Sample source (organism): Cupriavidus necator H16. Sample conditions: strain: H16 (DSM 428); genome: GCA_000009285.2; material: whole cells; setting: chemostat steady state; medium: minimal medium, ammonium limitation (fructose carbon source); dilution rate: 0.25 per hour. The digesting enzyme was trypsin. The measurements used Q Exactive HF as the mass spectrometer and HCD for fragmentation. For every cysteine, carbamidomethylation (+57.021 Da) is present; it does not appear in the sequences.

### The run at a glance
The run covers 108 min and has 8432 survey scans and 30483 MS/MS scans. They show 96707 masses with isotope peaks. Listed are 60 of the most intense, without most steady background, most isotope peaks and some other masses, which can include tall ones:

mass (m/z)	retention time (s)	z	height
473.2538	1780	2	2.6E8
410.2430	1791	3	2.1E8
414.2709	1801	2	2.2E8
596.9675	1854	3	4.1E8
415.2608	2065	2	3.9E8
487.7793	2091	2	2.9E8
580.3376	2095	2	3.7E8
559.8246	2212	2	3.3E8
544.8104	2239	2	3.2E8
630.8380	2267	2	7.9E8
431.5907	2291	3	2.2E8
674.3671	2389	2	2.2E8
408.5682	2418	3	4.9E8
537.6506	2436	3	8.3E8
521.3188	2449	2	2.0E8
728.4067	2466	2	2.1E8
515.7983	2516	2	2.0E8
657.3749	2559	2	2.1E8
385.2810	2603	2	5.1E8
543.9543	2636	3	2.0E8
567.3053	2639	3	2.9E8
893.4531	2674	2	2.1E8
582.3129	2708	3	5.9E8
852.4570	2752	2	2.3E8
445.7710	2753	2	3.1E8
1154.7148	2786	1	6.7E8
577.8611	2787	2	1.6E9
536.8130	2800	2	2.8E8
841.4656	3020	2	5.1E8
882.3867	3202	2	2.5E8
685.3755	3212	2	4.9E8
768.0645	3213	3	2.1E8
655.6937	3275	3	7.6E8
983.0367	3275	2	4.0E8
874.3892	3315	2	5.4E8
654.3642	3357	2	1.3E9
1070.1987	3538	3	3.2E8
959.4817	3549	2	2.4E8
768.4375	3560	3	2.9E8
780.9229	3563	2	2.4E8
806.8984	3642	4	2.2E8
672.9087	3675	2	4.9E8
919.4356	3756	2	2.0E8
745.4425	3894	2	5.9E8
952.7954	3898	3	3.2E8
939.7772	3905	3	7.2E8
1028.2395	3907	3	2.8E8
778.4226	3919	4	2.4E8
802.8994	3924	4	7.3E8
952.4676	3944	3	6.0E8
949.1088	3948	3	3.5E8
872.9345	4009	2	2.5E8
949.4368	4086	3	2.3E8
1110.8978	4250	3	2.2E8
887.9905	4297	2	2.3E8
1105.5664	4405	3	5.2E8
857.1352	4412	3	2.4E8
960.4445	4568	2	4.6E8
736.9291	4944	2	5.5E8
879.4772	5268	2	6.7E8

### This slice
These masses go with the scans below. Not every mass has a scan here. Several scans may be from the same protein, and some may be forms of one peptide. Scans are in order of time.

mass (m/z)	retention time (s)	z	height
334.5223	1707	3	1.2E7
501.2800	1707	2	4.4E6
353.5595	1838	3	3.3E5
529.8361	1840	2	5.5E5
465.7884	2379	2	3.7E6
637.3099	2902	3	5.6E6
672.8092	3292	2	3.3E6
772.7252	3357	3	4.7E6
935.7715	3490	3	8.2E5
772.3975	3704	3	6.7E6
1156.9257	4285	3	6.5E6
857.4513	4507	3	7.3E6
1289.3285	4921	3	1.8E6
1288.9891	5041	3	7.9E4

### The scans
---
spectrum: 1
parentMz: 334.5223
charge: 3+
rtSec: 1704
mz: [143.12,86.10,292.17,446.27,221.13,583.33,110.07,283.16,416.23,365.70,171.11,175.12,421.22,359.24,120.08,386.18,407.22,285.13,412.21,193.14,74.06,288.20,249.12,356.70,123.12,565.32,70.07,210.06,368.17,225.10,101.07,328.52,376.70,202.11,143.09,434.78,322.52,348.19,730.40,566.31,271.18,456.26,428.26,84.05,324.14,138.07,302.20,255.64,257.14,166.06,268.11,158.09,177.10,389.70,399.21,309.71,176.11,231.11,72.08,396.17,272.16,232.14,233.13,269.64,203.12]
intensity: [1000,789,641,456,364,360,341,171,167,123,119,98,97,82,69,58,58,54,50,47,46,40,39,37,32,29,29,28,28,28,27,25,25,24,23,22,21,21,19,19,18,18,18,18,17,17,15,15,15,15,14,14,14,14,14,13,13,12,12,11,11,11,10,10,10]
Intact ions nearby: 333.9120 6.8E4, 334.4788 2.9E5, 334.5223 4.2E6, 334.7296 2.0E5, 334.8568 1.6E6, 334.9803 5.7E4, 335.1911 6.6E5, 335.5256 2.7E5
Best candidate: GLTFHSALR
Confidence: 0.99
Could also be: none
Peak assignments: T immonium at 74.06, L/I immonium at 86.10, H immonium at 110.07, F immonium at 120.08, a2 at 143.12, y1-NH3 at 158.09, b2 at 171.11, y1 at 175.12, internal-TF-CO at 221.13, internal-HS at 225.10, internal-TF-H2O at 231.11, internal-TF at 249.12, internal-FH-CO at 257.14, b5-H2O^2 at 269.64, y2-NH3 at 271.18, b3 at 272.16, y5-H2O^2 at 283.16, internal-FH at 285.13, y2 at 288.20, y5^2 at 292.17, parent-H2O^3 at 328.52, y6-H2O^2 at 356.70, y3 at 359.24, y6^2 at 365.70, internal-TFH-H2O at 368.17, internal-TFH at 386.18, y7-H2O^2 at 407.22, y7^2 at 416.23, y4-H2O at 428.26, y4 at 446.27, y5-H2O at 565.32, y5-NH3 at 566.31, y5 at 583.33, y6 at 730.40

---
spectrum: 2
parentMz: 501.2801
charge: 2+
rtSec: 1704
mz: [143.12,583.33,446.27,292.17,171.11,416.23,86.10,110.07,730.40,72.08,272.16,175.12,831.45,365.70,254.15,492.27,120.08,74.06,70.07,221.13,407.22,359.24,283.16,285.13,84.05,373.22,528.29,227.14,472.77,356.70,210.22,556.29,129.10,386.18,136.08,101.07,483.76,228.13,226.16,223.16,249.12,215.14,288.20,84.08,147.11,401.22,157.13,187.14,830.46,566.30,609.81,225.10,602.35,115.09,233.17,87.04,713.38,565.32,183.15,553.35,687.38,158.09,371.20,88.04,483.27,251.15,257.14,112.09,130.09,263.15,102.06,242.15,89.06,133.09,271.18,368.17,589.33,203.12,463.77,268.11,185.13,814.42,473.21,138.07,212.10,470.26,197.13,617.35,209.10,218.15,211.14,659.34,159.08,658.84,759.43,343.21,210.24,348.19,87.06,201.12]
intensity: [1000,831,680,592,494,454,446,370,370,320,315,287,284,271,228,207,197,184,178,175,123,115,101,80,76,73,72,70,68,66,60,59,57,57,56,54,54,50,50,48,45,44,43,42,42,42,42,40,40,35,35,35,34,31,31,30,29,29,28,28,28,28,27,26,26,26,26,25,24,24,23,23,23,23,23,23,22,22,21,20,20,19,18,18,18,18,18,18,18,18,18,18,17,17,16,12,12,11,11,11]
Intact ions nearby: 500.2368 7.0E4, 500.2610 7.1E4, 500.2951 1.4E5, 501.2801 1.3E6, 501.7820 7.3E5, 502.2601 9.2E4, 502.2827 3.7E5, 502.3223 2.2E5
The same neutral mass as scan 1, in a different charge state and at about the same time. The peaks in common include that scan's y2, y3, y4, y5, y5^2, y6, y6^2 and y7^2.
Best candidate: GLTFHSALR
Confidence: 0.99
Could also be: none
Peak assignments: T immonium at 74.06, L/I immonium at 86.10, H immonium at 110.07, R-NH3 immonium at 112.09, F immonium at 120.08, a2 at 143.12, internal-AL-CO at 157.13, y1-NH3 at 158.09, internal-SA at 159.08, b2 at 171.11, y1 at 175.12, internal-AL at 185.13, internal-LT-CO at 187.14, internal-LT-H2O at 197.13, internal-LT at 215.14, internal-TF-CO at 221.13, internal-HS at 225.10, internal-TF at 249.12, b3-H2O at 254.15, internal-FH-CO at 257.14, y2-NH3 at 271.18, b3 at 272.16, y5-H2O^2 at 283.16, internal-FH at 285.13, y2 at 288.20, y5^2 at 292.17, y6-H2O^2 at 356.70, y3 at 359.24, y6^2 at 365.70, internal-TFH-H2O at 368.17, internal-TFH at 386.18, b4-H2O at 401.22, y7-H2O^2 at 407.22, y7^2 at 416.23, y4 at 446.27, y8-H2O^2 at 463.77, y8^2 at 472.77, internal-TFHS at 473.21, parent-H2O^2 at 492.27, a5 at 528.29, b5 at 556.29, y5-H2O at 565.32, y5-NH3 at 566.30, y5 at 583.33, y6 at 730.40, y7-NH3 at 814.42, y7 at 831.45

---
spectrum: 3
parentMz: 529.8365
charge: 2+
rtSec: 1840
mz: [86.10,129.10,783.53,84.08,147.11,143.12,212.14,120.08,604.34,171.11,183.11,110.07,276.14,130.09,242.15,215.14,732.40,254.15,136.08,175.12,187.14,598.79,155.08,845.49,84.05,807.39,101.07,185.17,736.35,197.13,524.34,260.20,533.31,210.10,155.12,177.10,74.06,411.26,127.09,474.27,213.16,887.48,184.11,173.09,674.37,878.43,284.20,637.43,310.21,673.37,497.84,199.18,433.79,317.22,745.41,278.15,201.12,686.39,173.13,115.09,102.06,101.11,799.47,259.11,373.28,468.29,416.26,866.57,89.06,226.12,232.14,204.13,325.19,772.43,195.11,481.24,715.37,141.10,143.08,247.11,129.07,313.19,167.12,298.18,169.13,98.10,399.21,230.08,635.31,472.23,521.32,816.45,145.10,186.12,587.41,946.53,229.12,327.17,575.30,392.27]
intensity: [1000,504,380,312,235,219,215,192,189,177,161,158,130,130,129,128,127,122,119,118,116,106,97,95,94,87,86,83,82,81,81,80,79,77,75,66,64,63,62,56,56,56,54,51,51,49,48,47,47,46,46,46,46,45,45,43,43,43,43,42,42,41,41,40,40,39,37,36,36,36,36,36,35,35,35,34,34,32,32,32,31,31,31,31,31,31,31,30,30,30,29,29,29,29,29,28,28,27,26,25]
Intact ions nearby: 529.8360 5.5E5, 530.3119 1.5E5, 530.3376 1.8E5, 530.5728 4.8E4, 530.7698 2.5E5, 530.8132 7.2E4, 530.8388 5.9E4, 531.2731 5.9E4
Best candidate: KM[Oxidation]PVTILLK
Confidence: 0.99
Could also be: none
Peak assignments: T immonium at 74.06, K-NH3 immonium at 84.08, L/I immonium at 86.10, a1 at 101.11, y1-H2O at 129.10, y1-NH3 at 130.09, y1 at 147.11, b2-CH4SO at 212.14, b2-NH3 at 259.11, y2 at 260.20, b2 at 276.14, b5-H2O^2 at 278.15, internal-PVT at 298.18, y3 at 373.28, y7^2 at 392.27, internal-PVTI at 411.26, parent-CH4SO^2 at 497.84, parent-NH3^2 at 521.32, internal-PVTIL at 524.34, y5 at 587.41, internal-PVTILL at 637.43, b6 at 686.39, y7 at 783.53, b7 at 799.47, y8-CH4SO at 866.57
Likely also present: ITLQATTVGR, charge 2, m/z 530.31; its peaks: y1 at 175.12, b2 at 215.14, y2 at 232.14, y5 at 533.31, y6 at 604.34, y7 at 732.40, y8 at 845.49, y9 at 946.53

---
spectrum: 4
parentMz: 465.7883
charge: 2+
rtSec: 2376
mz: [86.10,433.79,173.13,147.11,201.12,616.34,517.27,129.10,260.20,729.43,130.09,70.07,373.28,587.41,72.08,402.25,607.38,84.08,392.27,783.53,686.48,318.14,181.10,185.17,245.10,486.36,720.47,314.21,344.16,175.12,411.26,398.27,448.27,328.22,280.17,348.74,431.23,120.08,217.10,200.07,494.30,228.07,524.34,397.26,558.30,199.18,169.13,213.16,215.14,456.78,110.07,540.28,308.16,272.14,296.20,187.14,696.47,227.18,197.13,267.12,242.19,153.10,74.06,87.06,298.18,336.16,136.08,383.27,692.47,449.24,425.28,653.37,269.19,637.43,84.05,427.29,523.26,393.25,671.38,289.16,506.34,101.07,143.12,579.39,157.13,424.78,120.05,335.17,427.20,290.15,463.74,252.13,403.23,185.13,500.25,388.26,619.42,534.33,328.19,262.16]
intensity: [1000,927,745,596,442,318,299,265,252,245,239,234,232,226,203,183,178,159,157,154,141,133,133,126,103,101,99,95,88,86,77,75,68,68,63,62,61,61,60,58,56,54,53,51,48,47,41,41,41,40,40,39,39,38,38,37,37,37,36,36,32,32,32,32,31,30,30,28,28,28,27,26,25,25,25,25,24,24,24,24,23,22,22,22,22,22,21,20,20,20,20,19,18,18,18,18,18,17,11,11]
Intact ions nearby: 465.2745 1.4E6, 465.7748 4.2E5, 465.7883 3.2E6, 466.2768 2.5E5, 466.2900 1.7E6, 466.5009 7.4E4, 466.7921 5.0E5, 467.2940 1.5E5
Against scan 3, this peptide measures about 128.10 Da lighter. Shared peaks include scan 3's y1, y2, y3, y5, y7 and y7^2. Moved by the same mass: scan 3's b6 to 558.30 (b5 here), b7 to 671.38 (b6 here).
Best candidate: M[Oxidation]PVTILLK
Confidence: 0.99
Could also be: none
Peak assignments: P immonium at 70.07, V immonium at 72.08, T immonium at 74.06, K-NH3 immonium at 84.08, L/I immonium at 86.10, a1 at 120.05, y1-H2O at 129.10, y1-NH3 at 130.09, y1 at 147.11, b2-CH4SO at 181.10, a2 at 217.10, y2-H2O at 242.19, b2 at 245.10, y2 at 260.20, b3-CH4SO at 280.17, internal-PVT at 298.18, internal-TIL at 328.22, b3 at 344.16, y3 at 373.28, y7-H2O^2 at 383.27, y7^2 at 392.27, internal-PVTI at 411.26, b4-H2O at 427.20, internal-VTIL at 427.29, parent-CH4SO^2 at 433.79, parent-H2O^2 at 456.78, y4 at 486.36, b5-CH4SO at 494.30, internal-PVTIL at 524.34, b5-H2O at 540.28, b5 at 558.30, y5 at 587.41, b6-CH4SO at 607.38, internal-PVTILL at 637.43, b6-H2O at 653.37, b6 at 671.38, y6 at 686.48, b7-CH4SO at 720.47, y7 at 783.53
Likely also present: SLLVDINR, charge 2, m/z 465.27; its peaks: y1 at 175.12, b2 at 201.12, y2 at 289.16, b3 at 314.21, y3 at 402.25, y4 at 517.27, y5 at 616.34, y6 at 729.43

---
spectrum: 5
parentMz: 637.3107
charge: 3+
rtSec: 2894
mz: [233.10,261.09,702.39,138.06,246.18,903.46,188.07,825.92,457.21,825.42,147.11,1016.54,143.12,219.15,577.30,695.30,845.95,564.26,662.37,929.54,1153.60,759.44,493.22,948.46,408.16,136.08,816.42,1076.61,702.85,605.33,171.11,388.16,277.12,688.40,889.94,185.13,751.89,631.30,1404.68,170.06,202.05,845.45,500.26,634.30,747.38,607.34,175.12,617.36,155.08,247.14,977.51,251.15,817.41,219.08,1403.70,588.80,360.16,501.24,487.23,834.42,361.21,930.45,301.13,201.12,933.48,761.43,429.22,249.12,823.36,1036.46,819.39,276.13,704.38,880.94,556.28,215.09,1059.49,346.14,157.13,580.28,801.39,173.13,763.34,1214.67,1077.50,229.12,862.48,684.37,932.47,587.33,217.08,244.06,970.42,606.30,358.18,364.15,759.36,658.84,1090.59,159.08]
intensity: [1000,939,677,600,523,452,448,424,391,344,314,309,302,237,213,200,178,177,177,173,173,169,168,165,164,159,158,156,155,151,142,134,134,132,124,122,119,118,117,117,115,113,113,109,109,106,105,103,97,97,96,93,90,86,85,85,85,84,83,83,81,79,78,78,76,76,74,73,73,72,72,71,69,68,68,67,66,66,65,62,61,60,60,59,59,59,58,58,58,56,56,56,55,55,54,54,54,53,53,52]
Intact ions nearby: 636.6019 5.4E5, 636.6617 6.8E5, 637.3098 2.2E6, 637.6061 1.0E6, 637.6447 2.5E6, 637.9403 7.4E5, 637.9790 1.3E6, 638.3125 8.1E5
Best candidate: MEFVSYHLSNPPFDVK
Confidence: 0.99
Could also be: none
Peak assignments: Y immonium at 136.08, y1 at 147.11, internal-LS-CO at 173.13, internal-LS at 201.12, internal-FV-CO at 219.15, a2 at 233.10, y2 at 246.18, internal-FV at 247.14, internal-EF-CO at 249.12, internal-HL at 251.15, b2 at 261.09, internal-EF at 277.12, internal-YH at 301.13, internal-PFD at 360.16, y3 at 361.21, internal-SYH at 388.16, b3 at 408.16, internal-PPFD at 457.21, internal-VSYH at 487.23, y9-NH3^2 at 500.26, internal-SYHL at 501.24, internal-PPFDV at 556.28, y10^2 at 577.30, y5 at 605.33, parent-H2O^3 at 631.30, y11^2 at 658.84, y6-H2O at 684.37, y6 at 702.39, y13^2 at 751.89, y7 at 816.42, y14^2 at 825.42, y14^2+i at 825.92, y15-H2O^2 at 880.94, y15^2 at 889.94, y8 at 903.46, y9 at 1016.54, y10 at 1153.60, y12 at 1403.70

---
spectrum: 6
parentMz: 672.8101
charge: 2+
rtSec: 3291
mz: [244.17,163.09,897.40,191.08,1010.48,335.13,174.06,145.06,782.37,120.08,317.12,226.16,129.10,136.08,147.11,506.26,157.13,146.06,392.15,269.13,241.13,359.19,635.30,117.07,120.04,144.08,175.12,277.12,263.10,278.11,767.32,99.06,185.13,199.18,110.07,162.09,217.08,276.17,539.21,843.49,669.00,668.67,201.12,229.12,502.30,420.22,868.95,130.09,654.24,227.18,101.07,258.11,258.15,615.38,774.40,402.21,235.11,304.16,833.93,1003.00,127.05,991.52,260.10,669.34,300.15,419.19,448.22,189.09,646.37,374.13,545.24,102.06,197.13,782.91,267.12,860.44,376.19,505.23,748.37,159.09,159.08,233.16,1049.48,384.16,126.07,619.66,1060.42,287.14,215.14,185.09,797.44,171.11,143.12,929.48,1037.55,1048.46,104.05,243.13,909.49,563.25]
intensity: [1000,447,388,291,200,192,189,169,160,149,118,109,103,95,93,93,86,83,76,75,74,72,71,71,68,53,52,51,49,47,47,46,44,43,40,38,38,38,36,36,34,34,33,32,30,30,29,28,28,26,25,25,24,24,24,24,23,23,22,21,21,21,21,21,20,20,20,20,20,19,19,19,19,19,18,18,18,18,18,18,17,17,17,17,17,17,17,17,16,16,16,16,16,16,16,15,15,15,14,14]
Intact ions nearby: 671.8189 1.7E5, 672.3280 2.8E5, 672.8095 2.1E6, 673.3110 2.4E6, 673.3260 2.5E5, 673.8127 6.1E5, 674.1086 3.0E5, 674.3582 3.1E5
Best candidate: GSW[Trp->Kynurenin]LDFEFDPK
Confidence: 0.90
Could also be: none
Peak assignments: E immonium at 102.06, a2 at 117.07, F immonium at 120.08, b2-H2O at 127.05, y1-H2O at 129.10, y1-NH3 at 130.09, b2 at 145.06, y1 at 147.11, W immonium at 159.09, internal-LD-CO at 201.12, y2-H2O at 226.16, internal-LD at 229.12, internal-DF-CO at 235.11, y2 at 244.17, internal-SW[Trp->Kynurenin]-H2O at 260.10, internal-DF at 263.10, internal-W[Trp->Kynurenin]L-CO at 276.17, internal-FE at 277.12, internal-SW[Trp->Kynurenin] at 278.11, internal-W[Trp->Kynurenin]L at 304.16, b3-H2O at 317.12, b3 at 335.13, y3 at 359.19, internal-DFE-H2O at 374.13, internal-LDF at 376.19, internal-DFE at 392.15, internal-W[Trp->Kynurenin]LD at 419.19, a4 at 420.22, b4 at 448.22, internal-LDFE at 505.23, y4 at 506.26, internal-DFEF at 539.21, b5-H2O at 545.24, b5 at 563.25, y5 at 635.30, y6 at 782.37, y7 at 897.40, y8 at 1010.48

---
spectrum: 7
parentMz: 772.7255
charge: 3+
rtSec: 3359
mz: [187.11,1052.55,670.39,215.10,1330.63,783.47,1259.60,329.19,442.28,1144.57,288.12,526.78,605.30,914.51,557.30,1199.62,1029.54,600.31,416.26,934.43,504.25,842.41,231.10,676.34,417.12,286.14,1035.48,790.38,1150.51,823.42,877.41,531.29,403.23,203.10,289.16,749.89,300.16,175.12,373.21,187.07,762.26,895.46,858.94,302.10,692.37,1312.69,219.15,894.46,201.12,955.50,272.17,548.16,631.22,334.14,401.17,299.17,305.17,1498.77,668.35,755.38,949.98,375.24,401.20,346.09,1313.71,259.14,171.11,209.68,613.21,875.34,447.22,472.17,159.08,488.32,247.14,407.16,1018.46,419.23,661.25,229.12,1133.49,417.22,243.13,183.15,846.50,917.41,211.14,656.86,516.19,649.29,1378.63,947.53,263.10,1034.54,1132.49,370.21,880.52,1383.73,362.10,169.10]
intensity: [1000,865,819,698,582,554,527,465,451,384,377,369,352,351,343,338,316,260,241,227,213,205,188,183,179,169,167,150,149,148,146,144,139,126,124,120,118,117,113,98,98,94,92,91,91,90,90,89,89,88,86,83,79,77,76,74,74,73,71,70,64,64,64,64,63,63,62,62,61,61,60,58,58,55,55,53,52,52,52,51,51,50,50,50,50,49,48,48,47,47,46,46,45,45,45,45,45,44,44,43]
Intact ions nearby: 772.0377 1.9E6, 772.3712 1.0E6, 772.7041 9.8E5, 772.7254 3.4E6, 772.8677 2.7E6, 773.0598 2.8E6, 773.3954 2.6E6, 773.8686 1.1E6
Best candidate: TEGLQAAFN[Deamidated]AIFPISSHN[Deamidated]GLAR
Confidence: 0.99
Could also be: none
Peak assignments: y1 at 175.12, a2 at 203.10, b2 at 231.10, internal-N[Deamidated]GL at 286.14, b3 at 288.12, internal-GLQ at 299.17, internal-EGL at 300.16, internal-AFN[Deamidated] at 334.14, internal-GLQA at 370.21, a4 at 373.21, b4 at 401.20, y4 at 416.26, internal-FN[Deamidated]AI at 447.22, y10^2 at 526.78, y5 at 531.29, y12^2 at 656.86, y6 at 668.35, y13^2 at 692.37, y14^2 at 749.89, y7 at 755.38, y15^2 at 823.42, y8 at 842.41, y16^2 at 858.94, y17^2 at 894.46, y18-NH3^2 at 949.98, y9 at 955.50, y10-H2O at 1034.54, y10 at 1052.55, y11 at 1199.62, y12 at 1312.69, y13 at 1383.73, y14 at 1498.77

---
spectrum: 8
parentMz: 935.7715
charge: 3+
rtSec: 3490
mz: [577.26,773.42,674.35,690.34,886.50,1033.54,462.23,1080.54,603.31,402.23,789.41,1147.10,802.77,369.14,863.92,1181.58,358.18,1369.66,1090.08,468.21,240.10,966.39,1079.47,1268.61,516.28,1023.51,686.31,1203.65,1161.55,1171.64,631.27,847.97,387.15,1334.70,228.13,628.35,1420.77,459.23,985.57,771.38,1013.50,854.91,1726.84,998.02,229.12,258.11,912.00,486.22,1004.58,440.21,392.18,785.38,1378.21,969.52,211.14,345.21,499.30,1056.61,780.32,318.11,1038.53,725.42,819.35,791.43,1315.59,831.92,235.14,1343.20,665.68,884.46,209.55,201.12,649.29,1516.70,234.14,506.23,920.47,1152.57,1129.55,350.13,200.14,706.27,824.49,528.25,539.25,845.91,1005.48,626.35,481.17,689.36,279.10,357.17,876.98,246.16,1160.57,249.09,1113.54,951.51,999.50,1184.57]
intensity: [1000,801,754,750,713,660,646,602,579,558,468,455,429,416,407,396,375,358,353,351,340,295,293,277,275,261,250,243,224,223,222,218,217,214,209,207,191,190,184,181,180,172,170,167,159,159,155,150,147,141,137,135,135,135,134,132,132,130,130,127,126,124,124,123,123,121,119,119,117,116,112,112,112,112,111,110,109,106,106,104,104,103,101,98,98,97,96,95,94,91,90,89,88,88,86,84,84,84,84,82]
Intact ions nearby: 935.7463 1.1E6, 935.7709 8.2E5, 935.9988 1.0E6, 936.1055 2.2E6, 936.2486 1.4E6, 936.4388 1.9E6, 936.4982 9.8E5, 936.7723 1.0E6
Best candidate: EQEVYMGEIPLM[Oxidation]TSTGSFVIN[Deamidated]GTER
Confidence: 0.99
Could also be: none
Peak assignments: b2-H2O at 240.10, b2 at 258.11, internal-MGE at 318.11, internal-QEV at 357.17, internal-PLM[Oxidation] at 358.18, b3-H2O at 369.14, b3 at 387.15, internal-EVY at 392.18, internal-PLM[Oxidation]T at 459.23, y4 at 462.23, b4-H2O at 468.21, internal-YMGE at 481.17, b4 at 486.22, y5 at 577.26, b5-H2O at 631.27, b5 at 649.29, y6 at 690.34, b6 at 780.32, y7 at 789.41, y16-CH4SO^2 at 831.92, y16-H2O^2 at 854.91, y16^2 at 863.92, y17^2 at 920.47, b8 at 966.39, y19^2 at 1013.50, y9 at 1023.51, b9 at 1079.47, y10 at 1080.54, y11 at 1181.58, y12 at 1268.61, y13 at 1369.66, y14 at 1516.70, y16 at 1726.84

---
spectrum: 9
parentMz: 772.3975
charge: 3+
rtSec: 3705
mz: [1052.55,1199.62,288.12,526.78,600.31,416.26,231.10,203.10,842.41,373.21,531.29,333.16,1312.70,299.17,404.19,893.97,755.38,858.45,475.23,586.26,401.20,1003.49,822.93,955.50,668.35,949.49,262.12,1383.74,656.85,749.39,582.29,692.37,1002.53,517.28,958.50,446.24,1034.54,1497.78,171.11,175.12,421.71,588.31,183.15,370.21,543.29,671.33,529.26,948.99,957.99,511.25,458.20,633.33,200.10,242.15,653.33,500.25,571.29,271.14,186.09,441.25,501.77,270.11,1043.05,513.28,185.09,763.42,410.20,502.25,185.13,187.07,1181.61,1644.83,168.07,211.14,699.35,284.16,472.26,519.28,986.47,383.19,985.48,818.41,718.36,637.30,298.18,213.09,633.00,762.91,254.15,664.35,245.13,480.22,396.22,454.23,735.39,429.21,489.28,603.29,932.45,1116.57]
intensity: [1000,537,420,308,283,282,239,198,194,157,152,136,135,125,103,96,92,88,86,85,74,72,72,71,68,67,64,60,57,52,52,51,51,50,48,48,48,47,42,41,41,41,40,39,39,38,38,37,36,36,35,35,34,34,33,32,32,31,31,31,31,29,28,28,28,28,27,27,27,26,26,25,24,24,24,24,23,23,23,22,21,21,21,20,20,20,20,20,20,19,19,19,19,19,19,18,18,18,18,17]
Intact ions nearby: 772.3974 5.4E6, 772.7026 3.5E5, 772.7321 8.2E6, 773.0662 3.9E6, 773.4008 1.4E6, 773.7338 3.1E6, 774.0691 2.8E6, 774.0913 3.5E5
Relative to scan 7, this peptide measures about 0.98 Da lighter. Recurring here: that scan's y9, y10, y10^2, y11, y12, y12^2, y13 and y13^2. Shifted by that mass, divided by the ion's charge: scan 7's y14 to 1497.78, y14^2 to 749.39, y15^2 to 822.93, y16^2 to 858.45, y17^2 to 893.97.
Best candidate: TEGLQAAFNAIFPISSHN[Deamidated]GLAR
Confidence: 0.99
Could also be: none
Peak assignments: internal-GL at 171.11, y1 at 175.12, internal-PI-CO at 183.15, internal-AI at 185.13, internal-NA at 186.09, internal-EG at 187.07, internal-QA at 200.10, a2 at 203.10, internal-PI at 211.14, b2-H2O at 213.09, b2 at 231.10, internal-LQ at 242.15, internal-FP at 245.13, internal-FN at 262.12, b3-H2O at 270.11, internal-QAA at 271.14, b3 at 288.12, internal-PIS at 298.18, internal-GLQ at 299.17, internal-AFN at 333.16, internal-GLQA at 370.21, a4 at 373.21, b4-H2O at 383.19, b4 at 401.20, internal-AAFN at 404.19, y4 at 416.26, y8^2 at 421.71, internal-FNAI at 446.24, b5-H2O at 511.25, y10^2 at 526.78, b5 at 529.26, y5 at 531.29, b6-H2O at 582.29, y11^2 at 600.31, internal-PISSHN[Deamidated] at 637.30, b7-H2O at 653.33, y12^2 at 656.85, y6 at 668.35, b7 at 671.33, y13^2 at 692.37, y14^2 at 749.39, y7 at 755.38, b8 at 818.41, y15^2 at 822.93, y8 at 842.41, y16^2 at 858.45, y17^2 at 893.97, b9 at 932.45, y18-H2O^2 at 948.99, y18-NH3^2 at 949.49, y9 at 955.50, y18^2 at 957.99, y18^2+i at 958.50, b10-H2O at 985.48, b10-NH3 at 986.47, b10 at 1003.49, y10-H2O at 1034.54, y20^2 at 1043.05, y10 at 1052.55, b11 at 1116.57, y11-H2O at 1181.61, y11 at 1199.62, y12 at 1312.70, y13 at 1383.74, y14 at 1497.78

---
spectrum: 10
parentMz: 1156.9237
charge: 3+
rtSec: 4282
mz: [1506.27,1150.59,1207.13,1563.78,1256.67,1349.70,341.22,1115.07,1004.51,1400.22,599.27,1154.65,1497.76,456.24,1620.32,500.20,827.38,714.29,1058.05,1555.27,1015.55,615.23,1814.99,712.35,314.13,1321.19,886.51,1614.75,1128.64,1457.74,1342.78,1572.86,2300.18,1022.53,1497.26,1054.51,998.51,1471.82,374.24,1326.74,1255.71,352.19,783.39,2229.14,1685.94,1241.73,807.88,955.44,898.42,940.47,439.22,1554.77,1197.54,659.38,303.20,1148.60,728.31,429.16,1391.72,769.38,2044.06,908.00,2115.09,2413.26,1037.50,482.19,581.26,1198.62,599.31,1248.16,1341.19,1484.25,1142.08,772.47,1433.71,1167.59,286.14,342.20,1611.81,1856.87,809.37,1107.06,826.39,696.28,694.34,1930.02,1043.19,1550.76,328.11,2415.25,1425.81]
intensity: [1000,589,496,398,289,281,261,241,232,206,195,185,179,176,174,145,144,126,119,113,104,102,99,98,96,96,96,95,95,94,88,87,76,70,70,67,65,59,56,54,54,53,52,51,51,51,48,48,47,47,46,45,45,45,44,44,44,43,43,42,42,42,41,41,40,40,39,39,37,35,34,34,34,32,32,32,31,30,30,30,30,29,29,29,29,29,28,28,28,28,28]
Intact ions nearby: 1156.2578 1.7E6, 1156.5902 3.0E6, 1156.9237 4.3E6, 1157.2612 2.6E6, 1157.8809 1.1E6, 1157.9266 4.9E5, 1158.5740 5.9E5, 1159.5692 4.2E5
Best candidate: NIIDPDTGEVIANANDELTETLLENLREAGVK picked at isotope +2
Confidence: 0.99
Could also be: none
Peak assignments: internal-GEV at 286.14, y3 at 303.20, internal-PDT at 314.13, internal-DPD at 328.11, b3 at 341.22, internal-IID at 342.20, y4 at 374.24, internal-DPDT at 429.16, b4-NH3 at 439.22, b4 at 456.24, internal-PDTGE at 500.20, internal-PDTGEV at 599.27, y6 at 659.38, b7 at 769.38, y7 at 772.47, b8-NH3 at 809.37, b8 at 826.39, y8 at 886.51, y16^2 at 908.00, b9 at 955.44, y9 at 1015.55, y18^2 at 1022.53, b10 at 1054.51, y19^2 at 1058.05, y20^2 at 1115.07, y10 at 1128.64, y21-NH3^2 at 1142.08, y21^2 at 1150.59, b11 at 1167.59, y22-NH3^2 at 1198.62, y22^2 at 1207.13, y11 at 1241.73, y23-NH3^2 at 1248.16, y23^2 at 1256.67, y24^2 at 1321.19, y25-NH3^2 at 1341.19, y12 at 1342.78, y25^2 at 1349.70, y26-NH3^2 at 1391.72, y26^2 at 1400.22, y27^2 at 1457.74, y13 at 1471.82, y28-H2O^2 at 1497.26, y28-NH3^2 at 1497.76, y28^2 at 1506.27, y29-H2O^2 at 1554.77, y29-NH3^2 at 1555.27, y29^2 at 1563.78, y14 at 1572.86, y30-NH3^2 at 1611.81, y30^2 at 1620.32, y15 at 1685.94, y16 at 1814.99, y17 at 1930.02, y18 at 2044.06, y19 at 2115.09, y20 at 2229.14, y21 at 2300.18, y22 at 2413.26

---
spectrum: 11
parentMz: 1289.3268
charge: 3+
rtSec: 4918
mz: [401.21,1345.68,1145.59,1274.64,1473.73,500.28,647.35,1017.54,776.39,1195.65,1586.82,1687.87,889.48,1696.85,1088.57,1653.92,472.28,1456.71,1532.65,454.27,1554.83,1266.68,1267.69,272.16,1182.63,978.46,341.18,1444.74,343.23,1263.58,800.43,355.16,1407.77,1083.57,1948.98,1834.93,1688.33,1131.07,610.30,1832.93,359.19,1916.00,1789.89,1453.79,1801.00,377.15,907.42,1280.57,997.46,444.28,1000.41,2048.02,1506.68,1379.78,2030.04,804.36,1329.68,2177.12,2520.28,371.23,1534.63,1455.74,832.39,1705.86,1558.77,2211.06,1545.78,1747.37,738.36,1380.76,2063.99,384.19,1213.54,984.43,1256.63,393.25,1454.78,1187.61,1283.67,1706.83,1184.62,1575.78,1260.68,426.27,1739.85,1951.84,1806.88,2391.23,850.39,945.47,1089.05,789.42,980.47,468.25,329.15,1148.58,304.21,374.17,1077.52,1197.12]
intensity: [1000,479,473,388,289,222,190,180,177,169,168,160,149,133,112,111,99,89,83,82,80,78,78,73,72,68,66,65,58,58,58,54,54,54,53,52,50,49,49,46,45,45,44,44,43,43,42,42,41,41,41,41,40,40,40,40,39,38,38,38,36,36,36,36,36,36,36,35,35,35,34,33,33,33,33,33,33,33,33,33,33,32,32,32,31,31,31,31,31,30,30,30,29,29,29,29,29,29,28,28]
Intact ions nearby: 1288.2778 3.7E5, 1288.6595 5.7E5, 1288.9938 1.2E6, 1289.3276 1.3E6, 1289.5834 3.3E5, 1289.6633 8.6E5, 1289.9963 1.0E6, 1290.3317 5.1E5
Best candidate: SIGLTPEQILAHFFVFDNFTLQAEGAQLEFVPER picked at isotope +2
Confidence: 0.99
Could also be: none
Peak assignments: internal-GLT at 272.16, internal-QAE at 329.15, a4 at 343.23, internal-PEQ at 355.16, b4 at 371.23, internal-FDN at 377.15, y3-NH3 at 384.19, y3 at 401.21, internal-QILA at 426.27, a5 at 444.28, b5-H2O at 454.27, internal-PEQI at 468.25, b5 at 472.28, y4 at 500.28, y5 at 647.35, y6 at 776.39, y7 at 889.48, y8 at 1017.54, y9 at 1088.57, b19^2 at 1089.05, b20-NH3^2 at 1131.07, y10 at 1145.59, b21-NH3^2 at 1187.61, y11-H2O at 1256.63, b12 at 1260.68, y11 at 1274.64, y12 at 1345.68, b13 at 1407.77, y13-NH3 at 1456.71, y13 at 1473.73, b14 at 1554.83, y14 at 1586.82, y15 at 1687.87, y29-NH3^2 at 1688.33, y29^2 at 1696.85, y30^2 at 1747.37, y16 at 1834.93, b17 at 1916.00, y17 at 1948.98, b18 at 2030.04, y18 at 2063.99, b19 at 2177.12, y19 at 2211.06, b21 at 2391.23

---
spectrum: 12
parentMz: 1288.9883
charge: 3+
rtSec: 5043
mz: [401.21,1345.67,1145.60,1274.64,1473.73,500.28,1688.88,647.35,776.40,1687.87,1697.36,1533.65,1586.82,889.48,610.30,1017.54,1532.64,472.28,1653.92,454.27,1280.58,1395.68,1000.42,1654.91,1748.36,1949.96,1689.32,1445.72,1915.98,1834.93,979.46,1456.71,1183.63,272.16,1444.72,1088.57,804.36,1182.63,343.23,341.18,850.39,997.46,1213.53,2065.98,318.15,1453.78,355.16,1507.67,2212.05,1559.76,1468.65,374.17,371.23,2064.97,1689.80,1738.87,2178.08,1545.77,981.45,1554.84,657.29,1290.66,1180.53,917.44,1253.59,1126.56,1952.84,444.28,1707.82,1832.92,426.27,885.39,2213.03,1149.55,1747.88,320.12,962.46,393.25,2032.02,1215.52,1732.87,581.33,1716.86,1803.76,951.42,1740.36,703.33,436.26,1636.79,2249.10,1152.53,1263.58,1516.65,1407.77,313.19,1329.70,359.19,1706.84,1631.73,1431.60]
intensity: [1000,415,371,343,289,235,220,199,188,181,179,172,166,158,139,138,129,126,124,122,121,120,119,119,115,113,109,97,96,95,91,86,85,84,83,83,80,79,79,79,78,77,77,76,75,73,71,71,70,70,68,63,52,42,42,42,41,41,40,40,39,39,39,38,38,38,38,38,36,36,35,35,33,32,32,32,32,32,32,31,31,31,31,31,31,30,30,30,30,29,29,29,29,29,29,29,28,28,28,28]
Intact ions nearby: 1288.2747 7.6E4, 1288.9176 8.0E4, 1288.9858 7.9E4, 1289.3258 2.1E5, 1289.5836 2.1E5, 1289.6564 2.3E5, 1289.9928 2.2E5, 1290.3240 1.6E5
Best candidate: SIGLTPEQILAHFFVFDN[Deamidated]FTLQAEGAQLEFVPER
Confidence: 0.98
Could also be: none
Peak assignments: internal-GLT at 272.16, internal-LQA at 313.19, a4 at 343.23, internal-PEQ at 355.16, b4 at 371.23, y3 at 401.21, internal-QILA at 426.27, a5 at 444.28, b5-H2O at 454.27, b5 at 472.28, y4 at 500.28, internal-PEQIL at 581.33, y5 at 647.35, y6 at 776.40, y7 at 889.48, y8 at 1017.54, y9 at 1088.57, y10 at 1145.60, y11 at 1274.64, y12 at 1345.67, b13 at 1407.77, y13-NH3 at 1456.71, y13 at 1473.73, b14 at 1554.84, y14 at 1586.82, y15 at 1687.87, y15+i at 1688.88, y29^2 at 1697.36, b31^2 at 1732.87, y30-H2O^2 at 1738.87, y30^2 at 1747.88, y32^2 at 1832.92, y16 at 1834.93, b17 at 1915.98, y17 at 1949.96, y18 at 2064.97, y18+i at 2065.98, b19 at 2178.08, y19 at 2212.05

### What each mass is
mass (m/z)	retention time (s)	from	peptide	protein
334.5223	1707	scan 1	GLTFHSALR	rpoB
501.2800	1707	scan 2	GLTFHSALR	rpoB
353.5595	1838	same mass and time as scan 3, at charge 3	KM[Oxidation]PVTILLK	rpoB
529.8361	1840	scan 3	KM[Oxidation]PVTILLK	rpoB
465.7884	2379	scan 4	M[Oxidation]PVTILLK	rpoB
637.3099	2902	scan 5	MEFVSYHLSNPPFDVK	rpoB
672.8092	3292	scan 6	GSW[Trp->Kynurenin]LDFEFDPK	rpoB
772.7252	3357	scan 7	TEGLQAAFN[Deamidated]AIFPISSHN[Deamidated]GLAR	rpoB
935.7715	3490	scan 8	EQEVYMGEIPLM[Oxidation]TSTGSFVIN[Deamidated]GTER	rpoB
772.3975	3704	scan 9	TEGLQAAFNAIFPISSHN[Deamidated]GLAR	rpoB
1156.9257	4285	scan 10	NIIDPDTGEVIANANDELTETLLENLREAGVK picked at isotope +2	rpoB
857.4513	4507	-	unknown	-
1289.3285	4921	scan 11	SIGLTPEQILAHFFVFDNFTLQAEGAQLEFVPER picked at isotope +2	rpoB
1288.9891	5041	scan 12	SIGLTPEQILAHFFVFDN[Deamidated]FTLQAEGAQLEFVPER	rpoB

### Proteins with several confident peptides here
- Scans 1, 2, 3, 4, 5, 6, 7, 8, 9, 10, 11 and 12: 9 peptides of DNA-directed RNA polymerase subunit beta (rpoB, Q0K606). These scans cover residues 50-87, 93-101, 122-146, 184-194, 206-248 and 304-335 of its 1368 residues.